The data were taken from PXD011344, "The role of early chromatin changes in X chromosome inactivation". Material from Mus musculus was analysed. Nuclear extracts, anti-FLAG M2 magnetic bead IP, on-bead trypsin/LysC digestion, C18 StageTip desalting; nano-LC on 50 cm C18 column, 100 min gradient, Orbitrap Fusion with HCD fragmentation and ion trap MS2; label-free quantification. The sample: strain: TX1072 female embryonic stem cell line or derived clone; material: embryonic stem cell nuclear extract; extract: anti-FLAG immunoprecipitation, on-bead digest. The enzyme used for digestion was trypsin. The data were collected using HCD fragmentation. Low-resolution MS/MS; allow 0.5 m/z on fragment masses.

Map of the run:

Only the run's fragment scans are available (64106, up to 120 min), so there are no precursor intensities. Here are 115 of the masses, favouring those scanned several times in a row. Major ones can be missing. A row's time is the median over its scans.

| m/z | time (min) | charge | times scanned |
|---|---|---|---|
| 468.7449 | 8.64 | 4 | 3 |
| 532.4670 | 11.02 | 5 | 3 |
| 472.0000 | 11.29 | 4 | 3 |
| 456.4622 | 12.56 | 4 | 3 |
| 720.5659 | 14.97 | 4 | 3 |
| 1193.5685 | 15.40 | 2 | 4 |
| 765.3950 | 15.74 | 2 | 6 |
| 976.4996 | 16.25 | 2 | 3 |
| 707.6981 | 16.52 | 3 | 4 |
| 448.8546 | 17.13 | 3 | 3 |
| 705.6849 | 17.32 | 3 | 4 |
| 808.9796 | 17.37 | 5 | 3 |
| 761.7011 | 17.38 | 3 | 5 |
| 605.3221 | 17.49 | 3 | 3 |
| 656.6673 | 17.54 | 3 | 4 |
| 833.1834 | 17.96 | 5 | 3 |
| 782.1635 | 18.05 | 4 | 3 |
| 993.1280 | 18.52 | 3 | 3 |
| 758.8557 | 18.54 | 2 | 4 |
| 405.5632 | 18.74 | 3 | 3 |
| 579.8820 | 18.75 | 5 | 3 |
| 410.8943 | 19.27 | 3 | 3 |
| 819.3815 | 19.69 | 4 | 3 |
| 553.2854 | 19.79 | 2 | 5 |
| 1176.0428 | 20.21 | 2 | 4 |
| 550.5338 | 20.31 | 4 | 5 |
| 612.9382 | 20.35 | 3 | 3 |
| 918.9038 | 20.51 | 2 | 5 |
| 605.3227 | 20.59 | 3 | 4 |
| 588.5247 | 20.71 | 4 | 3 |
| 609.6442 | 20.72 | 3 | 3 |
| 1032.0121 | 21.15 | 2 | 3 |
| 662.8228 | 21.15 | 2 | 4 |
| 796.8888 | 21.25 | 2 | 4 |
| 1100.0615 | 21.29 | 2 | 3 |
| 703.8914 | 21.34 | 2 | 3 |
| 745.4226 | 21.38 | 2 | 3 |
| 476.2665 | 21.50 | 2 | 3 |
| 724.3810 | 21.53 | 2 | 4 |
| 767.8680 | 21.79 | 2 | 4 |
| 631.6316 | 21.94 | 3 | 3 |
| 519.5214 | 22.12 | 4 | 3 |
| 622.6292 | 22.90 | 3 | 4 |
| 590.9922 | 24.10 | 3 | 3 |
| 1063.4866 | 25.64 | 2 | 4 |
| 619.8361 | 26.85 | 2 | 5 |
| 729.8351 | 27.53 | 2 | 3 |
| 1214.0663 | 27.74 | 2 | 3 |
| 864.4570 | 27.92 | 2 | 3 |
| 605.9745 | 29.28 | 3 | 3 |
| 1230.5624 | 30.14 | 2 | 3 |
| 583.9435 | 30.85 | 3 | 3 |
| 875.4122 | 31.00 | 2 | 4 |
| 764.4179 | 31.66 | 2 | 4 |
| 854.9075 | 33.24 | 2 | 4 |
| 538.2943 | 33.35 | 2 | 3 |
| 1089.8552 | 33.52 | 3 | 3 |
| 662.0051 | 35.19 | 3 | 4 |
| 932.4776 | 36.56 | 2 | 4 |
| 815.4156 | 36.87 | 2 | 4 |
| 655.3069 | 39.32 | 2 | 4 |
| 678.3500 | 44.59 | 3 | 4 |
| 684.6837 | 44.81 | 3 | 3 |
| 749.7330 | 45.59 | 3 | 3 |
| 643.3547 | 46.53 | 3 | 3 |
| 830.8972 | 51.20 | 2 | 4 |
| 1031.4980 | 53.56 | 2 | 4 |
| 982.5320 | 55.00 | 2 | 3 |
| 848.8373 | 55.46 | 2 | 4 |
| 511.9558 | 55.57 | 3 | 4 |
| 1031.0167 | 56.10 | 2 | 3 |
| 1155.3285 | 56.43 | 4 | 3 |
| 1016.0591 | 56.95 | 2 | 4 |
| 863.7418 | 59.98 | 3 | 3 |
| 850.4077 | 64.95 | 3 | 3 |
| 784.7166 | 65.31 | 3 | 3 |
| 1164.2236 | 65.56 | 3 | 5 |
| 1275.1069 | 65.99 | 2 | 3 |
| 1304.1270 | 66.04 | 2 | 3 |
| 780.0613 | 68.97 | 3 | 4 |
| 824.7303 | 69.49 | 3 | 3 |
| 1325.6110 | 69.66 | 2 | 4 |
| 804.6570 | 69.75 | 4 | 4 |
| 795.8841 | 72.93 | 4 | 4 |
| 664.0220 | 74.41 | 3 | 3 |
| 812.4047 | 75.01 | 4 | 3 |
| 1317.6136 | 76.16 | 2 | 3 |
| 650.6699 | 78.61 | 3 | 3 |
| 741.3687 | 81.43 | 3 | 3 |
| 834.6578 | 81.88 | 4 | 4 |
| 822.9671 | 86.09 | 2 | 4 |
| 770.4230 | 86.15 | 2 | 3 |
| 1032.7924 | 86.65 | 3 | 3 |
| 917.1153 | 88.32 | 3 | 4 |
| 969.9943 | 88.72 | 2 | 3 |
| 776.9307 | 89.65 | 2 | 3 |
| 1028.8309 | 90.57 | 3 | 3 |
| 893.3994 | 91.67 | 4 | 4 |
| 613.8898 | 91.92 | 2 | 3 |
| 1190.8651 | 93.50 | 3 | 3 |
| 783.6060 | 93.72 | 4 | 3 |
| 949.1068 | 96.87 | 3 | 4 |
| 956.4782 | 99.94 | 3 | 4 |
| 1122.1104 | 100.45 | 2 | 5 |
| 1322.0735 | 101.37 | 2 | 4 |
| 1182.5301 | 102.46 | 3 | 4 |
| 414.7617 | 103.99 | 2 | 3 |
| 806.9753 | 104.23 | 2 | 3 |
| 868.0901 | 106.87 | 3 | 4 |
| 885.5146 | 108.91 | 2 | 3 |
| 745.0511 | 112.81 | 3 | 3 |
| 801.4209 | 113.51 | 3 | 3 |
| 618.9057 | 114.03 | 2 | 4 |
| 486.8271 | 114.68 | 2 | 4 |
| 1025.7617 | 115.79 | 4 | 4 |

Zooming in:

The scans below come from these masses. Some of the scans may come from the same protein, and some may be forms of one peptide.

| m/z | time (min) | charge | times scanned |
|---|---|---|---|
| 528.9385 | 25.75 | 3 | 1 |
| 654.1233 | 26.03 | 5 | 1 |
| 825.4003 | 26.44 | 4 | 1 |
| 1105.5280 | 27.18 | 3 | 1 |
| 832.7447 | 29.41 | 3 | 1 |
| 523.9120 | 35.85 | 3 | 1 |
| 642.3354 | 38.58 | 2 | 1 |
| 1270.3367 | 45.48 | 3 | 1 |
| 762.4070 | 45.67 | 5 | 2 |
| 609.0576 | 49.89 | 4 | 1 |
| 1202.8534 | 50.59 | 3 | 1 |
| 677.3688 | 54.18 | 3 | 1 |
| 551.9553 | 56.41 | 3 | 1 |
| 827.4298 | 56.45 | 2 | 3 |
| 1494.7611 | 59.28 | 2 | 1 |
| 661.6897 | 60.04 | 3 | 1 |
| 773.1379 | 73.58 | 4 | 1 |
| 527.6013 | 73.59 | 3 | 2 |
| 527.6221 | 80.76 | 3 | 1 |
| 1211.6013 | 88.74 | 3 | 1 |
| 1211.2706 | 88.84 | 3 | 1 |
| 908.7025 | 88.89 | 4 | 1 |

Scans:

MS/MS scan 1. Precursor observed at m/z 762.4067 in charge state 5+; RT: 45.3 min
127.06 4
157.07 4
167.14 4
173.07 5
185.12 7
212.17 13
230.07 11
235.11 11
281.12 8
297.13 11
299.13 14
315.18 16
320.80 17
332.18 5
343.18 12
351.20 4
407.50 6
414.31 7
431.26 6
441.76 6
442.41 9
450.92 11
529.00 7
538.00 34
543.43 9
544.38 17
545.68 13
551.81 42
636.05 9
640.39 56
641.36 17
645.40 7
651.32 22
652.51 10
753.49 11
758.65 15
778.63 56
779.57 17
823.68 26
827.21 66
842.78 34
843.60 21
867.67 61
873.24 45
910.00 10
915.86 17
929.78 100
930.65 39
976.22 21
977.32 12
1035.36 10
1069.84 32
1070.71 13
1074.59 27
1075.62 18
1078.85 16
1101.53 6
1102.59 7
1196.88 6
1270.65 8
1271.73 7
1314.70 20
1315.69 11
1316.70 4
Peptide matches: {"GDGLVAPRPGSVAHPPHVIPNSPPSTPVPHSLPPSPSR": "firm"}
Source protein: Sickle tail protein (Skt, A2AQ25)
Explained peaks: y1-H2O (157.07), b2 (173.07), b3-H2O (212.17), b3 (230.07), a4 (315.18), y6^2 (320.80), b4 (343.18), a5 (414.31), b5 (442.41), y10^2 (538.00), y5 (543.43), y12^2 (636.05), y6 (640.39), y6 isotope (641.36), y19^3 (651.32), y7 (753.49), y15^2 (778.63), b17^2 (823.68), y16^2 (827.21), b18^2 (873.24), b19^2 (929.78), y19^2 (976.22), b21^2 (1035.36), b22-H2O^2 (1069.84), y10 (1074.59), y10 isotope (1075.62), b22^2 (1078.85), y12 (1270.65), y12 isotope (1271.73), b14 (1314.70), b14 isotope (1315.69)

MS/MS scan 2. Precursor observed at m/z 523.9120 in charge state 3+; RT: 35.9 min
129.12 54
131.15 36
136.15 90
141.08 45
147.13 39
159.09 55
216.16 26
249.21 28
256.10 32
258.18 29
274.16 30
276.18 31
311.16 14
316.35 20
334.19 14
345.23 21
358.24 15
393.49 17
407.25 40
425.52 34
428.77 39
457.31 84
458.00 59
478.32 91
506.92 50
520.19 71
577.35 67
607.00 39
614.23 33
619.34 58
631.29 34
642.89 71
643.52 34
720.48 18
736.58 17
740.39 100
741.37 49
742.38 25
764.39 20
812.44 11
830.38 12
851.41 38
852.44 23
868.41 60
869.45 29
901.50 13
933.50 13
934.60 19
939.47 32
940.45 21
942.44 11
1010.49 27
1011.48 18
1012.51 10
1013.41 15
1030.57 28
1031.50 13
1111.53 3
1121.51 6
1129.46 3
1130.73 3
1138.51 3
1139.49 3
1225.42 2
Peptide matches: {"GTDASQAAQYVAMEK": "firm"}
Source protein: Sickle tail protein (Skt, A2AQ25)
Explained peaks: y1-H2O (129.12), a2 (131.15), imm(Y) (136.15), b2-H2O (141.08), y1 (147.13), b2 (159.09), b3-H2O (256.10), y2-H2O (258.18), b3 (274.16), y2 (276.18), b7^2 (316.35), b4 (345.23), y3 (407.25), y4 (478.32), y5 (577.35), b7 (631.29), y6 (740.39), y6 isotope (741.37), b9-H2O (812.44), b9 (830.38), y7 (868.41), y7 isotope (869.45), y8 (939.47), y8 isotope (940.45), y9 (1010.49), y9 isotope (1011.48), y10-NH3 (1121.51), y10 (1138.51), y11 (1225.42)

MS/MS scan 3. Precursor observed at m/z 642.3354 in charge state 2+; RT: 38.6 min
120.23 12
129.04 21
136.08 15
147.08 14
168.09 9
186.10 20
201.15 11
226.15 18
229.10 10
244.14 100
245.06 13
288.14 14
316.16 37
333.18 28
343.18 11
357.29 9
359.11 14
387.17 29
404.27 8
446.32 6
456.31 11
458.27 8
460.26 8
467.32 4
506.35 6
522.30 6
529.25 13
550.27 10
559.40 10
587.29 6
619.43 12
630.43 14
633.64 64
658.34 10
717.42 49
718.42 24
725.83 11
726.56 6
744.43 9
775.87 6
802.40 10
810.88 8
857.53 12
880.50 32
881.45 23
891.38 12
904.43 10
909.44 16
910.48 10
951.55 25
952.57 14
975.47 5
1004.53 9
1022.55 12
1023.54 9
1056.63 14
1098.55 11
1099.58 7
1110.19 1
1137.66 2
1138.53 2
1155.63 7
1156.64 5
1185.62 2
Peptide matches: {"QGFAYSTATIPK": "firm"}
Source protein: a variant or close relative of Sickle tail protein (Skt, A2AQ25)
Explained peaks: imm(F) (120.23), y1-H2O (129.04), imm(Y) (136.08), y1 (147.08), b2-H2O (168.09), b2 (186.10), y2-H2O (226.15), y2 (244.14), b3-NH3 or y6^2 (316.16), b3 (333.18), y3 (357.29), b4-NH3 (387.17), b4 (404.27), y4 (458.27), y9-H2O^2 (467.32), y5 (529.25), b5-NH3 (550.27), y6 (630.43), p-H2O^2 (633.64), y7 (717.42), y7 isotope (718.42), y8 (880.50), y8 isotope (881.45), b9-H2O (909.44), b9-H2O isotope (910.48), y9 (951.55), y9 isotope (952.57), b10-H2O (1022.55), b10-H2O isotope (1023.54), y10 (1098.55), y10 isotope (1099.58), y11 (1155.63), y11 isotope (1156.64)

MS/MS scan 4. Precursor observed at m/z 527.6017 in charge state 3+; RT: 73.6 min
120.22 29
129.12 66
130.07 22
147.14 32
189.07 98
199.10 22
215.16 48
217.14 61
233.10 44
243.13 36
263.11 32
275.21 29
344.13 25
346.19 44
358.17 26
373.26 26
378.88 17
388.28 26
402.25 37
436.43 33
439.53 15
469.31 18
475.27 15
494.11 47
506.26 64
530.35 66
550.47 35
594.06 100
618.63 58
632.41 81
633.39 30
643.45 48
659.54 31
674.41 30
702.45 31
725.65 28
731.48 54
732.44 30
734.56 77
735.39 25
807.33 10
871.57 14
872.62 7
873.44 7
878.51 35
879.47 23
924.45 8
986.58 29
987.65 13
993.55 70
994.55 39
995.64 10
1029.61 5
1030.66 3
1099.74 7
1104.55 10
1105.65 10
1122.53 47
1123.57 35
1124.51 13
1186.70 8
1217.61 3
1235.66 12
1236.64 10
Peptide matches: {"LCELEDFVEDLKK": "firm"}
Source protein: Sickle tail protein (Skt, A2AQ25)
Explained peaks: imm(F) (120.22), y1-H2O (129.12), y1 (147.14), a2 (189.07), b2-H2O (199.10), b2 (217.14), y2 (275.21), b3 (346.19), y3 (388.28), b8^2 (475.27), y10^2 (618.63), y5 (632.41), y5 isotope (633.39), y6 (731.48), y6 isotope (732.44), y12^2 (734.56), y7 (878.51), y7 isotope (879.47), y8 (993.55), y8 isotope (994.55), y9-H2O (1104.55), y9 (1122.53), y9 isotope (1123.57), y10-H2O (1217.61), y10 (1235.66), y10 isotope (1236.64)

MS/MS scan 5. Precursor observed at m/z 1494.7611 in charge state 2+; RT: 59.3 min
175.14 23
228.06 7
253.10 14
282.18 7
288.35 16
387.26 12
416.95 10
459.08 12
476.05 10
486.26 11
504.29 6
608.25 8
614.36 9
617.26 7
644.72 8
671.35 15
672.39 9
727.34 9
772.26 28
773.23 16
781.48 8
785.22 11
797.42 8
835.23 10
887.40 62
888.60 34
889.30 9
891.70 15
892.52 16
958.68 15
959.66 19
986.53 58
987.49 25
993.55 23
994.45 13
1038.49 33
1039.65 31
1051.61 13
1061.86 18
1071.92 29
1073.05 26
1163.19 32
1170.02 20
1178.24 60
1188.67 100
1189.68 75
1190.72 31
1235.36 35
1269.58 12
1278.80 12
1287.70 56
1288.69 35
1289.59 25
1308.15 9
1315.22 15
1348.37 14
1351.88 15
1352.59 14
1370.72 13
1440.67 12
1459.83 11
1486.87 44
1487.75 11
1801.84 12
Peptide matches: {"SAEFSIHDVKTQDQDVPVTGYGQVVLR": "good"}
Source protein: Sickle tail protein (Skt, A2AQ25)
Explained peaks: y1 (175.14), y2 (288.35), y3 (387.26), y4 (486.26), b5-H2O (504.29), y5 (614.36), b6-H2O (617.26), y6 (671.35), y6 isotope (672.39), b7 (772.26), b7 isotope (773.23), b8 (887.40), y8 (891.70), b9 (986.53), b9 isotope (987.49), y19^2 (1051.61), y11 (1188.67), y11 isotope (1189.68), y12 (1287.70), y12 isotope (1288.69), b13-H2O (1440.67)

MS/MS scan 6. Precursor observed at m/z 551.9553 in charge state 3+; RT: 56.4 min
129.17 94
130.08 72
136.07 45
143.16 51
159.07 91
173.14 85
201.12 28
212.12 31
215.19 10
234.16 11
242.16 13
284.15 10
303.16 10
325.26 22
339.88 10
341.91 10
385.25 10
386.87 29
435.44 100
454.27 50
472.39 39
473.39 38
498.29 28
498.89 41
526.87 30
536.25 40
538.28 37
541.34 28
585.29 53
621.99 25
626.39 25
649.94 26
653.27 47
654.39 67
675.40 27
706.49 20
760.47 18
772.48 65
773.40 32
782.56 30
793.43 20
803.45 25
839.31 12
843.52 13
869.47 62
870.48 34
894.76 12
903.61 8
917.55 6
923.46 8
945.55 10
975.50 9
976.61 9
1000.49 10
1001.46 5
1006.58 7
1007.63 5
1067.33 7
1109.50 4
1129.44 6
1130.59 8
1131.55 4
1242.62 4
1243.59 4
Peptide matches: {"SIPNLEMPPASSPVSK": "firm"}
Source protein: Sickle tail protein (Skt, A2AQ25)
Explained peaks: y1-H2O (129.17), a2 (173.14), b2 (201.12), y2 (234.16), y8^2 (386.87), y9^2 (435.44), y12^2 (621.99), a6 (626.39), b6 (654.39), y7 (675.40), y8 (772.48), y8 isotope (773.40), y9 (869.47), y9 isotope (870.48), y10 (1000.49), y10 isotope (1001.46), y11 (1129.44), y12 (1242.62), y12 isotope (1243.59)

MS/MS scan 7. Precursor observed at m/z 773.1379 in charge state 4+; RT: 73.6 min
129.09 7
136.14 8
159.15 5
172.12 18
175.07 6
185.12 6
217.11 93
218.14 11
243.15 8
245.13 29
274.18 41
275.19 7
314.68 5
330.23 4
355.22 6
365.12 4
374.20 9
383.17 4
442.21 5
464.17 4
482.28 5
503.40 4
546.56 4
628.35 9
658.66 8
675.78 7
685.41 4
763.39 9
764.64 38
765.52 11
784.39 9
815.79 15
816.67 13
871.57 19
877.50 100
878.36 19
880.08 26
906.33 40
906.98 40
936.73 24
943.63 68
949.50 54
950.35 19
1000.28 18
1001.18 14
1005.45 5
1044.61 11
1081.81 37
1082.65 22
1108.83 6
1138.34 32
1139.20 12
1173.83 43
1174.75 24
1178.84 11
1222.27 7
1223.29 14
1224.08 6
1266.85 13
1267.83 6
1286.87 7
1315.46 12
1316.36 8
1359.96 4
Peptide matches: {"MLESPSVAIYIKDDSRNVYYELNDVR": "firm"}
Source protein: Sickle tail protein (Skt, A2AQ25)
Explained peaks: imm(Y) (136.14), y1 (175.07), a2 (217.11), b2 (245.13), y2 (274.18), b3 (374.20), y4 (503.40), y12^2 (764.64), y22^3 (877.50), y23^3 (906.33), y15^2 (943.63), y24^3 (949.50), y16^2 (1000.28), y17^2 (1081.81), y18^2 (1138.34), y19^2 (1173.83), y20^2 (1223.29), y21^2 (1266.85), y22^2 (1315.46)

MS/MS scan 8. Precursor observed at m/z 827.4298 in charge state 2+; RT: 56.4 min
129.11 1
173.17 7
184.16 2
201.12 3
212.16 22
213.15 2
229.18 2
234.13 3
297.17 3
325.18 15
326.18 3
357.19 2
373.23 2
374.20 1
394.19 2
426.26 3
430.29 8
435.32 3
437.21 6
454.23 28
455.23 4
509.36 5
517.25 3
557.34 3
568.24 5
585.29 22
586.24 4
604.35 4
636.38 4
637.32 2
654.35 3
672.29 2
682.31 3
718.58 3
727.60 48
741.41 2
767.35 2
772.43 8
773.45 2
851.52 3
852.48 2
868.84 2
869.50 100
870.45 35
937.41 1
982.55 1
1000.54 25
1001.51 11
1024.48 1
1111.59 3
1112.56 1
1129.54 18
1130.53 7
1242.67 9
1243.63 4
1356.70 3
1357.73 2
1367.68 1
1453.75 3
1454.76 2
The same neutral mass as scan 6, in a different charge state and at about the same time. The peaks in common include that scan's b6, y2, y8, y9, y9^2, y10, y11 and y12.
Peptide matches: {"SIPNLEMPPASSPVSK": "firm"}
Source protein: Sickle tail protein (Skt, A2AQ25)
Explained peaks: y1-H2O (129.11), a2 (173.17), b2-NH3 (184.16), b2 (201.12), y2 (234.13), b4-H2O (394.19), y9-H2O^2 (426.26), y4 (430.29), y9^2 (435.32), y5 (517.25), y6 (604.35), b6-H2O (636.38), b6 (654.35), y14^2 (727.60), b7-H2O (767.35), y8 (772.43), y8 isotope (773.45), y9-H2O (851.52), y9 (869.50), y9 isotope (870.45), y10-H2O (982.55), y10 (1000.54), y10 isotope (1001.51), y11-H2O (1111.59), y11 (1129.54), y11 isotope (1130.53), y12 (1242.67), y12 isotope (1243.63), y13 (1356.70), y13 isotope (1357.73), y14 (1453.75), y14 isotope (1454.76)

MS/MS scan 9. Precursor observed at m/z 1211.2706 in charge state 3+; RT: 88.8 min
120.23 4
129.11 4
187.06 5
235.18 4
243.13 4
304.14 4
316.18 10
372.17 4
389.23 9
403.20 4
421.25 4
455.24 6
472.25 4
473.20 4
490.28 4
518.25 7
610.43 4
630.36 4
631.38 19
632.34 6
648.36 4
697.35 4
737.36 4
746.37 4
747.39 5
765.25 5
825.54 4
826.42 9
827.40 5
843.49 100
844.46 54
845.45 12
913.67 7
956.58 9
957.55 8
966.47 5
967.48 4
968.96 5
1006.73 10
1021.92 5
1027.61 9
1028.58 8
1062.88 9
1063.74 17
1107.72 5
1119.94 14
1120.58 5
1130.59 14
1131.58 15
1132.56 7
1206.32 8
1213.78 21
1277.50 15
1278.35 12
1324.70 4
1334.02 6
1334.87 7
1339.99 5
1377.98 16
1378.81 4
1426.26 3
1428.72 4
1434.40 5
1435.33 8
Peptide matches: {"VSFSSSGLNSLEGEINKGPNVSGLQCAIPDLENQK": "firm"}
Source protein: Sickle tail protein (Skt, A2AQ25)
Explained peaks: imm(F) (120.23), y1-H2O (129.11), b2 (187.06), b3-H2O or y5^2 (316.18), y3-NH3 (372.17), y3 (389.23), b4-H2O (403.20), b4 (421.25), b5-H2O (490.28), y4 (518.25), y5 (631.38), y5 isotope (632.34), y6 (746.37), b8-H2O (747.39), y7-H2O (825.54), y7-NH3 (826.42), y7-NH3 isotope (827.40), y7 (843.49), y7 isotope (844.46), y17^2 (913.67), y8 (956.58), b10 (966.47), y9 (1027.61), y20^2 (1062.88), y21^2 (1119.94), y10 (1130.59), y24^2 (1277.50), y25-H2O^2 (1324.70), y13 (1428.72), y27^2 (1434.40)

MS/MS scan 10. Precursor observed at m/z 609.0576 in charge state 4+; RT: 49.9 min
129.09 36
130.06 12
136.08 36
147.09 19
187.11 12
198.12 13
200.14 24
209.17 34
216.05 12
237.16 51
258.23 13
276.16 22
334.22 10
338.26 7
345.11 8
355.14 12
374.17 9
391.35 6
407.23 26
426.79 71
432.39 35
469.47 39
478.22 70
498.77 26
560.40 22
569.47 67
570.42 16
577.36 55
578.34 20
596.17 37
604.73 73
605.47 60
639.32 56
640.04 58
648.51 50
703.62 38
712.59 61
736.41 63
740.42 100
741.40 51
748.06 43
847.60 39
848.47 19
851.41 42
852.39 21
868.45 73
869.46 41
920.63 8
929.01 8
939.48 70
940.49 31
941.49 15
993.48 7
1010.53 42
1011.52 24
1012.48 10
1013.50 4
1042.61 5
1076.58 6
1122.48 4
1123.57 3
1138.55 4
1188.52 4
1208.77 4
Compared with scan 2, this peptide measures about 863.49 Da heavier. Recurring here: scan 2's y3, y4, y5, y6, y7, y8, y9 and y10. Moved by the same mass, divided by the ion's charge: that scan's b4 to 1208.77 (b12 here), b7^2 to 748.06 (b15^2 here).
Peptide matches: {"HVTDGLLKGTDASQAAQYVAMEK": "firm"}
Source protein: Sickle tail protein (Skt, A2AQ25)
Explained peaks: y1-H2O (129.09), imm(Y) (136.08), y1 (147.09), a2 (209.17), b2 (237.16), y2-H2O (258.23), y2 (276.16), b3 (338.26), y3 (407.23), y4 (478.22), b11^2 (569.47), y5 (577.36), y5 isotope (578.34), b13^2 (648.51), b14^2 (712.59), b7 (736.41), y6 (740.42), y6 isotope (741.40), b15^2 (748.06), b17^2 (847.60), y7 (868.45), y7 isotope (869.46), b18^2 (929.01), y8 (939.48), y8 isotope (940.49), y9-NH3 (993.48), y9 (1010.53), y9 isotope (1011.52), y10 (1138.55), b12 (1208.77)

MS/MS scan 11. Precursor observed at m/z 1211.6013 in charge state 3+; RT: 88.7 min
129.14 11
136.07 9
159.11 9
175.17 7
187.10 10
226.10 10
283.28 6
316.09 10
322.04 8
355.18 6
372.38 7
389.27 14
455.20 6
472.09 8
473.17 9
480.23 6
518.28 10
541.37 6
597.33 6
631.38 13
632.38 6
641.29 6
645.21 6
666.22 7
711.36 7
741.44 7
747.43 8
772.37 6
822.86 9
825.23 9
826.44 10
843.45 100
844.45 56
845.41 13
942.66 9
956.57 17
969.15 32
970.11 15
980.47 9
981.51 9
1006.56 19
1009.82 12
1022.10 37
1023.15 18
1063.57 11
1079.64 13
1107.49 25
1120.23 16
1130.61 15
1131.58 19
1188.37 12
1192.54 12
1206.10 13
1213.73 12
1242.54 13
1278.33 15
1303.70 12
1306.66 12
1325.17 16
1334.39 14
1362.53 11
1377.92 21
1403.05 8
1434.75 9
Compared with scan 9, this peptide measures about 0.99 Da heavier. Shared peaks include that scan's y3, y4, y5, y7, y8, y10, y21^2 and y27^2.
Peptide matches: {"VSFSSSGLNSLEGEINKGPN[+0.9840]VSGLQCAIPDLENQK": "tentative", "VSFSSSGLNSLEGEINKGPNVSGLQ[+0.9840]CAIPDLENQK": "speculative"}
These differ only in where the modification sits.
Source protein: Sickle tail protein (Skt, A2AQ25)
Explained peaks (top candidate): y1-H2O (129.14), a2 (159.11), b2 (187.10), y3-NH3 (372.38), y3 (389.27), a5 (480.23), y4 (518.28), y5 (631.38), y5 isotope (632.38), b8-H2O or y21^3 (747.43), y7-NH3 (826.44), y7 (843.45), y7 isotope (844.45), y18^2 (942.66), y8 (956.57), y19^2 (1006.56), y20^2 (1063.57), b11 (1079.64), y21^2 (1120.23), y10 (1130.61), b23^2 (1131.58), b24^2 (1188.37), b26^2 (1303.70), y25-H2O^2 (1325.17), y25^2 (1334.39), y26^2 (1377.92), y27^2 (1434.75)

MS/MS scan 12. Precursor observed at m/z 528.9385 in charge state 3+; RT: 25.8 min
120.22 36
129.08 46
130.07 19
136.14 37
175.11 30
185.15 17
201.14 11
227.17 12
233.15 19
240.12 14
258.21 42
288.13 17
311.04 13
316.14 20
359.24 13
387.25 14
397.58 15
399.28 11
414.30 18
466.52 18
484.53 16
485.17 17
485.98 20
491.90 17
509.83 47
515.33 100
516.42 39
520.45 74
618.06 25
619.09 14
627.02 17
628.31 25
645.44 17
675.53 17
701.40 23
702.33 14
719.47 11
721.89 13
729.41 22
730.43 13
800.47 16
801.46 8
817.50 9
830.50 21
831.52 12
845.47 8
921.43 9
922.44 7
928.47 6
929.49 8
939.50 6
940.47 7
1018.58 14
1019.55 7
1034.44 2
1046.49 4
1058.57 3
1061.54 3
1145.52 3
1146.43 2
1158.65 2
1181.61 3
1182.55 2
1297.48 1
Peptide matches: {"QGFAYSTTTIPKDR": "firm"}
Source protein: Sickle tail protein (Skt, A2AQ25)
Explained peaks: imm(F) (120.22), imm(Y) (136.14), y1 (175.11), y4^2 (258.21), b3-NH3 (316.14), b4-NH3 (387.25), y8^2 (466.52), y9^2 (509.83), y4 (515.33), y4 isotope (516.42), y11-H2O^2 (618.06), y11^2 (627.02), y5 (628.31), y6 (729.41), y6 isotope (730.43), y7 (830.50), y7 isotope (831.52), b9-H2O (939.50), b9-NH3 (940.47), y9 (1018.58), y9 isotope (1019.55), y10 (1181.61), y10 isotope (1182.55)

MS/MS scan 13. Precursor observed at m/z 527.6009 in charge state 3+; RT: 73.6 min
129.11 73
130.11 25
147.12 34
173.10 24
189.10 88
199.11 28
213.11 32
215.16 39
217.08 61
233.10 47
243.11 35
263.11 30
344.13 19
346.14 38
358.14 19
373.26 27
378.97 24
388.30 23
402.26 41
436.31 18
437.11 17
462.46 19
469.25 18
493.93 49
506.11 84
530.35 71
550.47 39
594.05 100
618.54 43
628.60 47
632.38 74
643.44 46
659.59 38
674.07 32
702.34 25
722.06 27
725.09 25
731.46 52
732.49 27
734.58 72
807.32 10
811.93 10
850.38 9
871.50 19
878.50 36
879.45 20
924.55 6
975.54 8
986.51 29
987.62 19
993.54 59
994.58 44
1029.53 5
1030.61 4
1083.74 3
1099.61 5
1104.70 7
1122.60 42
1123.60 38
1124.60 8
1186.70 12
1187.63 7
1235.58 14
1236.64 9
Same precursor as scan 4 and at about the same time. The peaks in common include that scan's y5, y6, y7, y8, y9, y10, y10^2 and y12^2.
Peptide matches: {"LCELEDFVEDLKK": "firm"}
Source protein: Sickle tail protein (Skt, A2AQ25)
Explained peaks: y1-H2O (129.11), y1 (147.12), a2 (189.10), b2-H2O (199.11), b2 (217.08), b3 (346.14), y3 (388.30), y10^2 (618.54), y5 (632.38), y6 (731.46), y6 isotope (732.49), y12^2 (734.58), b7 (850.38), y7 (878.50), y7 isotope (879.45), y8-H2O (975.54), y8 (993.54), y8 isotope (994.58), y9-H2O (1104.70), y9 (1122.60), y9 isotope (1123.60), y10 (1235.58), y10 isotope (1236.64)

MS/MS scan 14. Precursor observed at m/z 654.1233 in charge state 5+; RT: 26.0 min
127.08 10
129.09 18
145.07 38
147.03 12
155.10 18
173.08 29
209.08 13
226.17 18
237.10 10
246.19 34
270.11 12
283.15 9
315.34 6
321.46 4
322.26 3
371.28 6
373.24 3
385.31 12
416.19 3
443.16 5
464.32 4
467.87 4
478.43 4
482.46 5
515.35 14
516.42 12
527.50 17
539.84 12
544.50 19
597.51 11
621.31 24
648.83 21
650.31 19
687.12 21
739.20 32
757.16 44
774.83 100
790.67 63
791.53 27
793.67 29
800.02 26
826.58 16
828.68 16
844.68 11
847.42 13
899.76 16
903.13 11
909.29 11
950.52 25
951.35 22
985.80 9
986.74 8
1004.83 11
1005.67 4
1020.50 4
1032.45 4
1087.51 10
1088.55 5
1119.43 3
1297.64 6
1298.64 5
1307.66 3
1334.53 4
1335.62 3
Peptide matches: {"ATAAEVLKHQEETAHAPGQPLHCSTGSPGDVK": "good"}
Source protein: Sickle tail protein (Skt, A2AQ25)
Explained peaks: y1-H2O (129.09), a2 (145.07), y1 (147.03), b2-H2O (155.10), b2 (173.08), b3-H2O (226.17), y2 (246.19), b4 (315.34), a5 (416.19), y5 (515.35), y16^3 (527.50), y11^2 (544.50), y16^2 (790.67), y24^3 (828.68), b16^2 (844.68), y9 (847.42), y10 (950.52), b19^2 (985.80), y11 (1087.51), y11 isotope (1088.55), y13 (1297.64), y13 isotope (1298.64), b12 (1307.66)

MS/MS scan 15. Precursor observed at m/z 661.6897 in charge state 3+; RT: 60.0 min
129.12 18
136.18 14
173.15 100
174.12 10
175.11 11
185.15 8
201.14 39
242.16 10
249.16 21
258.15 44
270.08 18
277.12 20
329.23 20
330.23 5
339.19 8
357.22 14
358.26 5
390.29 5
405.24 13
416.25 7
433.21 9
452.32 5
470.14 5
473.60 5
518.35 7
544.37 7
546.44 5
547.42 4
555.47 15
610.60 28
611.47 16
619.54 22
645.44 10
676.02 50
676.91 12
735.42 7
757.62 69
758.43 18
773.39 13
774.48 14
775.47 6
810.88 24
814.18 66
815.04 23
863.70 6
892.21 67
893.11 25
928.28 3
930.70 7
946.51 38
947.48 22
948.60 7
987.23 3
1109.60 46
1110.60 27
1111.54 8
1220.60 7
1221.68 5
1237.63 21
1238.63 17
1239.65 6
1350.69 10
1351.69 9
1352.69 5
Peptide matches: {"SLGVLYLQYGDETKQLR": "firm"}
Source protein: Sickle tail protein (Skt, A2AQ25)
Explained peaks: imm(Y) (136.18), a2 (173.15), y1 (175.11), b2 (201.14), b3 (258.15), a4 (329.23), b4-H2O (339.19), b4 (357.22), b4 isotope (358.26), y3 (416.25), b5-H2O (452.32), y4 (544.37), y9-H2O^2 (546.44), y9^2 (555.47), y10^2 (619.54), y5 (645.44), y11^2 (676.02), y12^2 (757.62), y6 (774.48), y13^2 (814.18), y14^2 (863.70), y15^2 (892.21), y8 (946.51), y8 isotope (947.48), y9 (1109.60), y9 isotope (1110.60), y10-NH3 (1220.60), y10-NH3 isotope (1221.68), y10 (1237.63), y10 isotope (1238.63), y11 (1350.69), y11 isotope (1351.69)

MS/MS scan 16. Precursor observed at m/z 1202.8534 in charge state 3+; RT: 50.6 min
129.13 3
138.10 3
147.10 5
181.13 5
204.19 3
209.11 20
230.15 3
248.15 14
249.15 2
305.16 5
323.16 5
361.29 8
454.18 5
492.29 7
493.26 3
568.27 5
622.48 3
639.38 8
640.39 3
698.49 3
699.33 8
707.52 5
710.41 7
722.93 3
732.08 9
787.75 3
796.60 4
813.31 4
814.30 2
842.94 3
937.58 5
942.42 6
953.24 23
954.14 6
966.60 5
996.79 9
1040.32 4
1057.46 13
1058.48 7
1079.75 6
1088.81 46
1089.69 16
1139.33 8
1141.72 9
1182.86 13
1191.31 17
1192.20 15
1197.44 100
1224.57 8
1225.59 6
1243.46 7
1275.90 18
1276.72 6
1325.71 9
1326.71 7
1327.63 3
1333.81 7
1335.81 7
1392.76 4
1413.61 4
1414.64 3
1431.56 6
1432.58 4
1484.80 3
Peptide matches: {"HANMNMNEDGESTPSSPSEEHTATDNIAFMITK": "firm"}
Source protein: Sickle tail protein (Skt, A2AQ25)
Explained peaks: y1-H2O (129.13), y1 (147.10), b2 (209.11), y2-H2O (230.15), y2 (248.15), b3-H2O (305.16), b3 (323.16), y3 (361.29), b4 (454.18), y4 (492.29), y4 isotope (493.26), b5 (568.27), y5 (639.38), y5 isotope (640.39), b6 (699.33), y6 (710.41), y13^2 (732.08), y14^2 (796.60), b7 (813.31), b7 isotope (814.30), b16-H2O^2 (842.94), y8 (937.58), b8 (942.42), y17^2 (953.24), y18^2 (996.79), b9 (1057.46), b9 isotope (1058.48), y20^2 (1088.81), y21^2 (1139.33), b21^2 (1141.72), y22^2 (1182.86), y11 (1224.57), y11 isotope (1225.59), b11 (1243.46), y24^2 (1275.90), y12 (1325.71), y12 isotope (1326.71), b26^2 (1392.76), b13-H2O (1413.61), b13-H2O isotope (1414.64), b13 (1431.56), b13 isotope (1432.58), b28^2 (1484.80)

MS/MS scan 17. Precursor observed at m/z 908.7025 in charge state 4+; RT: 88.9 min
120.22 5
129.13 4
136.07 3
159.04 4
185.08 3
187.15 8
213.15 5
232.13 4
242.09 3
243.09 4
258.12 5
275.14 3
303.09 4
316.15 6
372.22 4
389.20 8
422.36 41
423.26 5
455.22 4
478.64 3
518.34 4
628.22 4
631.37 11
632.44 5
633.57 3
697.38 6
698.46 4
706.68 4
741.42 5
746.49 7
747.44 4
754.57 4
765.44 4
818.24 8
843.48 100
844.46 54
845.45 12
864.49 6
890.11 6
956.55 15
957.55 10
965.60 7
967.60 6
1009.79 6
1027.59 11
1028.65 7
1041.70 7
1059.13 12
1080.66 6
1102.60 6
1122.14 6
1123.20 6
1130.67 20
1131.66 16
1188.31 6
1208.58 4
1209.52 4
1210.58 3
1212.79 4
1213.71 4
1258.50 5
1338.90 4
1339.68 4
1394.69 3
The same neutral mass as scan 9, in a different charge state and at about the same time. The peaks in common include that scan's y3, y4, y5, y6, y7, y8, y9 and y10.
Peptide matches: {"VSFSSSGLNSLEGEINKGPNVSGLQCAIPDLENQK": "firm"}
Source protein: Sickle tail protein (Skt, A2AQ25)
Explained peaks: imm(F) (120.22), y1-H2O (129.13), b2 (187.15), y2 (275.14), y3-NH3 (372.22), y3 (389.20), y7^2 (422.36), y4 (518.34), y5 (631.37), y5 isotope (632.44), y6 (746.49), b8 (765.44), y7 (843.48), y7 isotope (844.46), y8 (956.55), y8 isotope (957.55), y9 (1027.59), y9 isotope (1028.65), b21^2 (1059.13), b22^2 (1102.60), b23-H2O^2 (1122.14), y10 (1130.67), y10 isotope (1131.66), b12 (1208.58), y23^2 (1212.79), b27^2 (1338.90), b14 (1394.69)

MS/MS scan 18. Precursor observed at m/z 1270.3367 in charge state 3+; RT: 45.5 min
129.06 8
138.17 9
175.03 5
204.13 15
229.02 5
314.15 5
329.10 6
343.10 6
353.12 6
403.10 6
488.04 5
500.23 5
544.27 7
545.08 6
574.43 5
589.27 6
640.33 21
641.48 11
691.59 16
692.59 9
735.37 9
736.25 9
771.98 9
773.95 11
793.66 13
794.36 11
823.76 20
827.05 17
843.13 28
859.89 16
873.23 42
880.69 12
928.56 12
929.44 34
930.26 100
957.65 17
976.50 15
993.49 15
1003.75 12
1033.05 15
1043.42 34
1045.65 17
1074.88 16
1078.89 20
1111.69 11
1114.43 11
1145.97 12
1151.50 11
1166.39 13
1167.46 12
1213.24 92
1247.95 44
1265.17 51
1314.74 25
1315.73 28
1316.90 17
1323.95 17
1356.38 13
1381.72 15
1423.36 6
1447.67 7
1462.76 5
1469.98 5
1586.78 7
Relative to scan 1, the neutral mass is about 0.99 Da heavier. Shared peaks include scan 1's b4, b14, b17^2, b18^2, b19^2, y6 and y19^2.
Peptide matches: {"GDGLVAPRPGSVAHPPHVIPN[+0.9840]SPPSTPVPHSLPPSPSR": "fair"}
Source protein: Sickle tail protein (Skt, A2AQ25), if the peptide is right
Explained peaks: y1 (175.03), b4 (343.10), b13^2 (589.27), y6 (640.33), y6 isotope (641.48), y7-H2O (735.37), b17^2 (823.76), b18^2 (873.23), b19^2 (929.44), y19^2 (976.50), y20^2 (1033.05), y22^2 (1151.50), y36^3 (1213.24), y24^2 (1247.95), b14 (1314.74)

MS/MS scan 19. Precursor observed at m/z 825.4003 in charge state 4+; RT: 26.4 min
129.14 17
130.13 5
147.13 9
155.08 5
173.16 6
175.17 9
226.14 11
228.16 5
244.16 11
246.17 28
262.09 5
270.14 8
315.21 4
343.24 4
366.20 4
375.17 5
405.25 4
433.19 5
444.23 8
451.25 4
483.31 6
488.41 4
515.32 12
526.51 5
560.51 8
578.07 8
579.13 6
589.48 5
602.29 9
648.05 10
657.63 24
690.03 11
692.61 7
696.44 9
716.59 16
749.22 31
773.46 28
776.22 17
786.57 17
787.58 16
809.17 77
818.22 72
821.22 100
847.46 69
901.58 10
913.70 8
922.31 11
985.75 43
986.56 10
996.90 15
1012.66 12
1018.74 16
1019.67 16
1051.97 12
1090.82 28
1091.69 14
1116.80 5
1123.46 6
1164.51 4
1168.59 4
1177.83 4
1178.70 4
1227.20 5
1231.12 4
Against scan 14, this peptide measures about 31.99 Da heavier. Recurring here: scan 14's b2, b4, b19^2, y1, y2, y5 and y9. Shifted by that mass, divided by the ion's charge: scan 14's y11^2 to 560.51.
Peptide matches: {"ATAAEVLKHQEETAHAPGQPLHC[+31.9898]STGSPGDVK": "good"}
Source protein: Sickle tail protein (Skt, A2AQ25)
Explained peaks: y1-H2O (129.14), y1 (147.13), b2-H2O (155.08), b2 (173.16), b3-H2O (226.14), y2-H2O (228.16), b3 (244.16), y2 (246.17), b4 (315.21), y3-H2O (343.24), b5 (444.23), y5 (515.32), y11^2 (560.51), y6 (602.29), b19^3 (657.63), b20^3 (690.03), b22^3 (773.46), b15^2 (809.17), b23^3 (818.22), p-H2O^4 (821.22), y9 (847.46), y18-H2O^2 (901.58), b19^2 (985.75), y20^2 (996.90), b30^3 (1018.74), y21-H2O^2 or b31^3 (1051.97), b21^2 (1090.82)

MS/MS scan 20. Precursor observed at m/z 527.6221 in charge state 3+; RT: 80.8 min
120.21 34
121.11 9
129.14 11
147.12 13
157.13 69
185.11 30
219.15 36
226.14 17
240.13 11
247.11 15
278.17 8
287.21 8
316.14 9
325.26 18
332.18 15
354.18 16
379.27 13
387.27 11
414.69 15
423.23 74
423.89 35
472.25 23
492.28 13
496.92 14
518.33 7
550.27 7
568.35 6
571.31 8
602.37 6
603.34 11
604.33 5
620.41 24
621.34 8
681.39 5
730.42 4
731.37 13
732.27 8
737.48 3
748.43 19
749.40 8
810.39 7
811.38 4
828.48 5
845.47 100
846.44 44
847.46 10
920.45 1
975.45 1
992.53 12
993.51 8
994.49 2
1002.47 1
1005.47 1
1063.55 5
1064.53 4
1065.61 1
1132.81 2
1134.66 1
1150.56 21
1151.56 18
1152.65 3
Peptide matches: {"ALFVSAFPQQLTMK": "firm"}
Source protein: Sickle tail protein (Skt, A2AQ25)
Explained peaks: imm(F) (120.21), y1-H2O (129.14), y1 (147.12), a2 (157.13), b2 (185.11), y4^2 (247.11), y2 (278.17), b3 (332.18), y3 (379.27), y7-NH3^2 or y7-H2O^2 (414.69), y7^2 (423.23), b9-H2O^2 (472.25), y4 (492.28), y8^2 (496.92), b5 (518.33), b6-H2O (571.31), y5-NH3 (603.34), y5-NH3 isotope (604.33), y5 (620.41), y5 isotope (621.34), y6-H2O (730.42), y6-NH3 (731.37), y6-NH3 isotope (732.27), y6 (748.43), y6 isotope (749.40), y7-NH3 (828.48), y7 (845.47), y7 isotope (846.44), y8 (992.53), y8 isotope (993.51), y9 (1063.55), y9 isotope (1064.53), y10 (1150.56), y10 isotope (1151.56)

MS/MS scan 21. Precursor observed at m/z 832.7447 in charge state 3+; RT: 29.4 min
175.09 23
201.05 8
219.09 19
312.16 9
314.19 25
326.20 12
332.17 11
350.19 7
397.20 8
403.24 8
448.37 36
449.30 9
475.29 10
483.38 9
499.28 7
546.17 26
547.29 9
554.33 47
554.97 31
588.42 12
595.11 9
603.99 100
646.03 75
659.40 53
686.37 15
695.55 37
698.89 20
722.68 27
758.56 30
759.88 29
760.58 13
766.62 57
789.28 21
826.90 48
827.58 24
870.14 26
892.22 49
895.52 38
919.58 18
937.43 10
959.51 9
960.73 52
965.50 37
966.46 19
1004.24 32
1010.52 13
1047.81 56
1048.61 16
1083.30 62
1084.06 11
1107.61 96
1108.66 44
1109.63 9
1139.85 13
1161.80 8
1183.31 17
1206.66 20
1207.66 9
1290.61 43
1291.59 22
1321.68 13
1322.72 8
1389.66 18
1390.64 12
Peptide matches: {"MSIASSHGGHPLDVPDHVIAYHR": "firm"}
Source protein: Sickle tail protein (Skt, A2AQ25)
Explained peaks: y1 (175.09), b2-H2O (201.05), b2 (219.09), y2 (312.16), b3-H2O (314.19), b3 (332.17), b4 (403.24), y7^2 (448.37), y3 (475.29), b10^2 (483.38), y4 (546.17), y4 isotope (547.29), y9^2 (554.33), b12^2 (588.42), y10^2 (603.99), b13^2 (646.03), y5 (659.40), a7 or b14-H2O^2 (686.37), b14^2 (695.55), y19^3 (698.89), y20^3 (722.68), y6 (758.56), y13^2 (766.62), y22^3 (789.28), p-H2O^3 (826.90), b17^2 (870.14), y16^2 (892.22), y7 (895.52), b18^2 (919.58), a10 (937.43), y17^2 (960.73), b10 (965.50), b10 isotope (966.46), y18^2 (1004.24), y8 (1010.52), y19^2 (1047.81), y20^2 (1083.30), y9 (1107.61), y9 isotope (1108.66), y21^2 (1139.85), b22^2 (1161.80), y22^2 (1183.31), y10 (1206.66), y10 isotope (1207.66), b13 (1290.61), b13 isotope (1291.59), y11 (1321.68), y11 isotope (1322.72), b14 (1389.66), b14 isotope (1390.64)

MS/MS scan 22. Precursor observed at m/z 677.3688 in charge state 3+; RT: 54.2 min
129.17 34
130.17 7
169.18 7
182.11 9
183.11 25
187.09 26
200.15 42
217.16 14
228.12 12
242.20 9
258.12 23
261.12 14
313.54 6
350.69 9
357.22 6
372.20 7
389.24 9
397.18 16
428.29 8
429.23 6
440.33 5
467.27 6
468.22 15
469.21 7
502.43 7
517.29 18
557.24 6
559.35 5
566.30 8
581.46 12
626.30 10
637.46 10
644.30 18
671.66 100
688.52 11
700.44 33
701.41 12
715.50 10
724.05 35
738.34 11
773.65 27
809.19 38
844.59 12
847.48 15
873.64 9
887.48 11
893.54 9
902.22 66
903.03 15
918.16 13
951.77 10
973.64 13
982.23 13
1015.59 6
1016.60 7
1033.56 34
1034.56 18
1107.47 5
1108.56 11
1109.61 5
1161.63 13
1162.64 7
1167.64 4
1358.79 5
Peptide matches: {"QVGEAVATLKGEFPTLQNK": "firm"}
Source protein: Sickle tail protein (Skt, A2AQ25)
Explained peaks: y1-H2O (129.17), a2 (200.15), b2 (228.12), y2 (261.12), y6^2 (350.69), y3-NH3 (372.20), y3 (389.24), b4-NH3 (397.18), b5-H2O (467.27), b5-NH3 (468.22), y4 (502.43), y9^2 (517.29), b6-H2O (566.30), y10^2 (581.46), p-H2O^3 (671.66), y12^2 (688.52), y6 (700.44), y6 isotope (701.41), y13^2 (724.05), b8-H2O (738.34), y14^2 (773.65), y15^2 (809.19), y7 (847.48), y16^2 (873.64), y17^2 (902.22), y18^2 (951.77), y9-H2O (1015.59), y9-NH3 (1016.60), y9 (1033.56), y9 isotope (1034.56), y10 (1161.63), y10 isotope (1162.64), y12-NH3 (1358.79)

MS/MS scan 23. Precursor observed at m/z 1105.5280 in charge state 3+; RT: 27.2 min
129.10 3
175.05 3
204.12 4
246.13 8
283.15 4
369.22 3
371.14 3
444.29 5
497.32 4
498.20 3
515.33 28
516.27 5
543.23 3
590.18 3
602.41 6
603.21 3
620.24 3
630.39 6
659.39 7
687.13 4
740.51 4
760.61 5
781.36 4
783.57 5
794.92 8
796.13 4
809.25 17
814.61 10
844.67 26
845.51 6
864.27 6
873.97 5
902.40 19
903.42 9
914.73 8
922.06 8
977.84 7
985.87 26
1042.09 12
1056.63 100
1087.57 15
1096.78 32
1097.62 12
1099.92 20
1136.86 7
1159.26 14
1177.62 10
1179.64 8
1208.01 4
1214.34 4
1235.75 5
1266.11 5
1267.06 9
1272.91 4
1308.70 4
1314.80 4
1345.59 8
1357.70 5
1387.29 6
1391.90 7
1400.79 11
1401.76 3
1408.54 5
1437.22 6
Peptide matches: {"ATAAEVLKHQEETAHAPGQPLHC[+47.9847]STGSPGDVK": "speculative"}
Source protein: Sickle tail protein (Skt, A2AQ25), if the peptide is right
Explained peaks: y1-H2O (129.10), y2 (246.13), b5 (444.29), y5-H2O (497.32), y5 (515.33), y5 isotope (516.27), b6 (543.23), y6 (602.41), y6 isotope (603.21), y7 (659.39), b14^2 (740.51), b15^2 (809.25), y16^2 (814.61), b16^2 or y24^3 (844.67), b19^2 or b29^3 (985.87), p-H2O^3 (1099.92), b22^2 (1159.26), y24^2 (1266.11), y13 (1345.59), b27^2 (1400.79), b13 (1408.54)

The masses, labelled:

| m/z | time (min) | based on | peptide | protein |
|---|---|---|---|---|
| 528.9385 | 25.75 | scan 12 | QGFAYSTTTIPKDR | Skt |
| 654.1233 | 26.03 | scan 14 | ATAAEVLKHQEETAHAPGQPLHCSTGSPGDVK | Skt |
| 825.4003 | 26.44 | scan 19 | ATAAEVLKHQEETAHAPGQPLHC[+31.9898]STGSPGDVK | Skt |
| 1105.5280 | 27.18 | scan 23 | ATAAEVLKHQEETAHAPGQPLHC[+47.9847]STGSPGDVK (only a guess) | Skt, if the peptide is right |
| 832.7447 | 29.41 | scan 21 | MSIASSHGGHPLDVPDHVIAYHR | Skt |
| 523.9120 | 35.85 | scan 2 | GTDASQAAQYVAMEK | Skt |
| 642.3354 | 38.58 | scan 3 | QGFAYSTATIPK | a variant or close relative of Skt |
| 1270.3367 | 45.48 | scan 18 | GDGLVAPRPGSVAHPPHVIPN[+0.9840]SPPSTPVPHSLPPSPSR (uncertain) | Skt, if the peptide is right |
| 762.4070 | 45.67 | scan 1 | GDGLVAPRPGSVAHPPHVIPNSPPSTPVPHSLPPSPSR | Skt |
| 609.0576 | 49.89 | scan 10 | HVTDGLLKGTDASQAAQYVAMEK | Skt |
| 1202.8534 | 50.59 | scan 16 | HANMNMNEDGESTPSSPSEEHTATDNIAFMITK | Skt |
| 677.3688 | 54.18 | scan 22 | QVGEAVATLKGEFPTLQNK | Skt |
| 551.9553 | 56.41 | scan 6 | SIPNLEMPPASSPVSK | Skt |
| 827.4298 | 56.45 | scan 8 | SIPNLEMPPASSPVSK | Skt |
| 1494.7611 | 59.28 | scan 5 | SAEFSIHDVKTQDQDVPVTGYGQVVLR | Skt |
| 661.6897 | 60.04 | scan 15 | SLGVLYLQYGDETKQLR | Skt |
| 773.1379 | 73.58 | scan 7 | MLESPSVAIYIKDDSRNVYYELNDVR | Skt |
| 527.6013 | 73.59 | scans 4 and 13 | LCELEDFVEDLKK | Skt |
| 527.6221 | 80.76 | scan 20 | ALFVSAFPQQLTMK | Skt |
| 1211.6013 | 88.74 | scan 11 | VSFSSSGLNSLEGEINKGPN[+0.9840]VSGLQCAIPDLENQK (site uncertain) | Skt |
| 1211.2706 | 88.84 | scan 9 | VSFSSSGLNSLEGEINKGPNVSGLQCAIPDLENQK | Skt |
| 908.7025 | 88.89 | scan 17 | VSFSSSGLNSLEGEINKGPNVSGLQCAIPDLENQK | Skt |

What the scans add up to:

- Scans 1, 2, 3, 4, 5, 6, 7, 8, 9, 10, 11, 12, 13, 14, 15, 16, 17, 19, 20, 21 and 22: 16 peptides of Sickle tail protein (Skt, A2AQ25) or of its close relatives. Scans 18 and 23 may belong here too.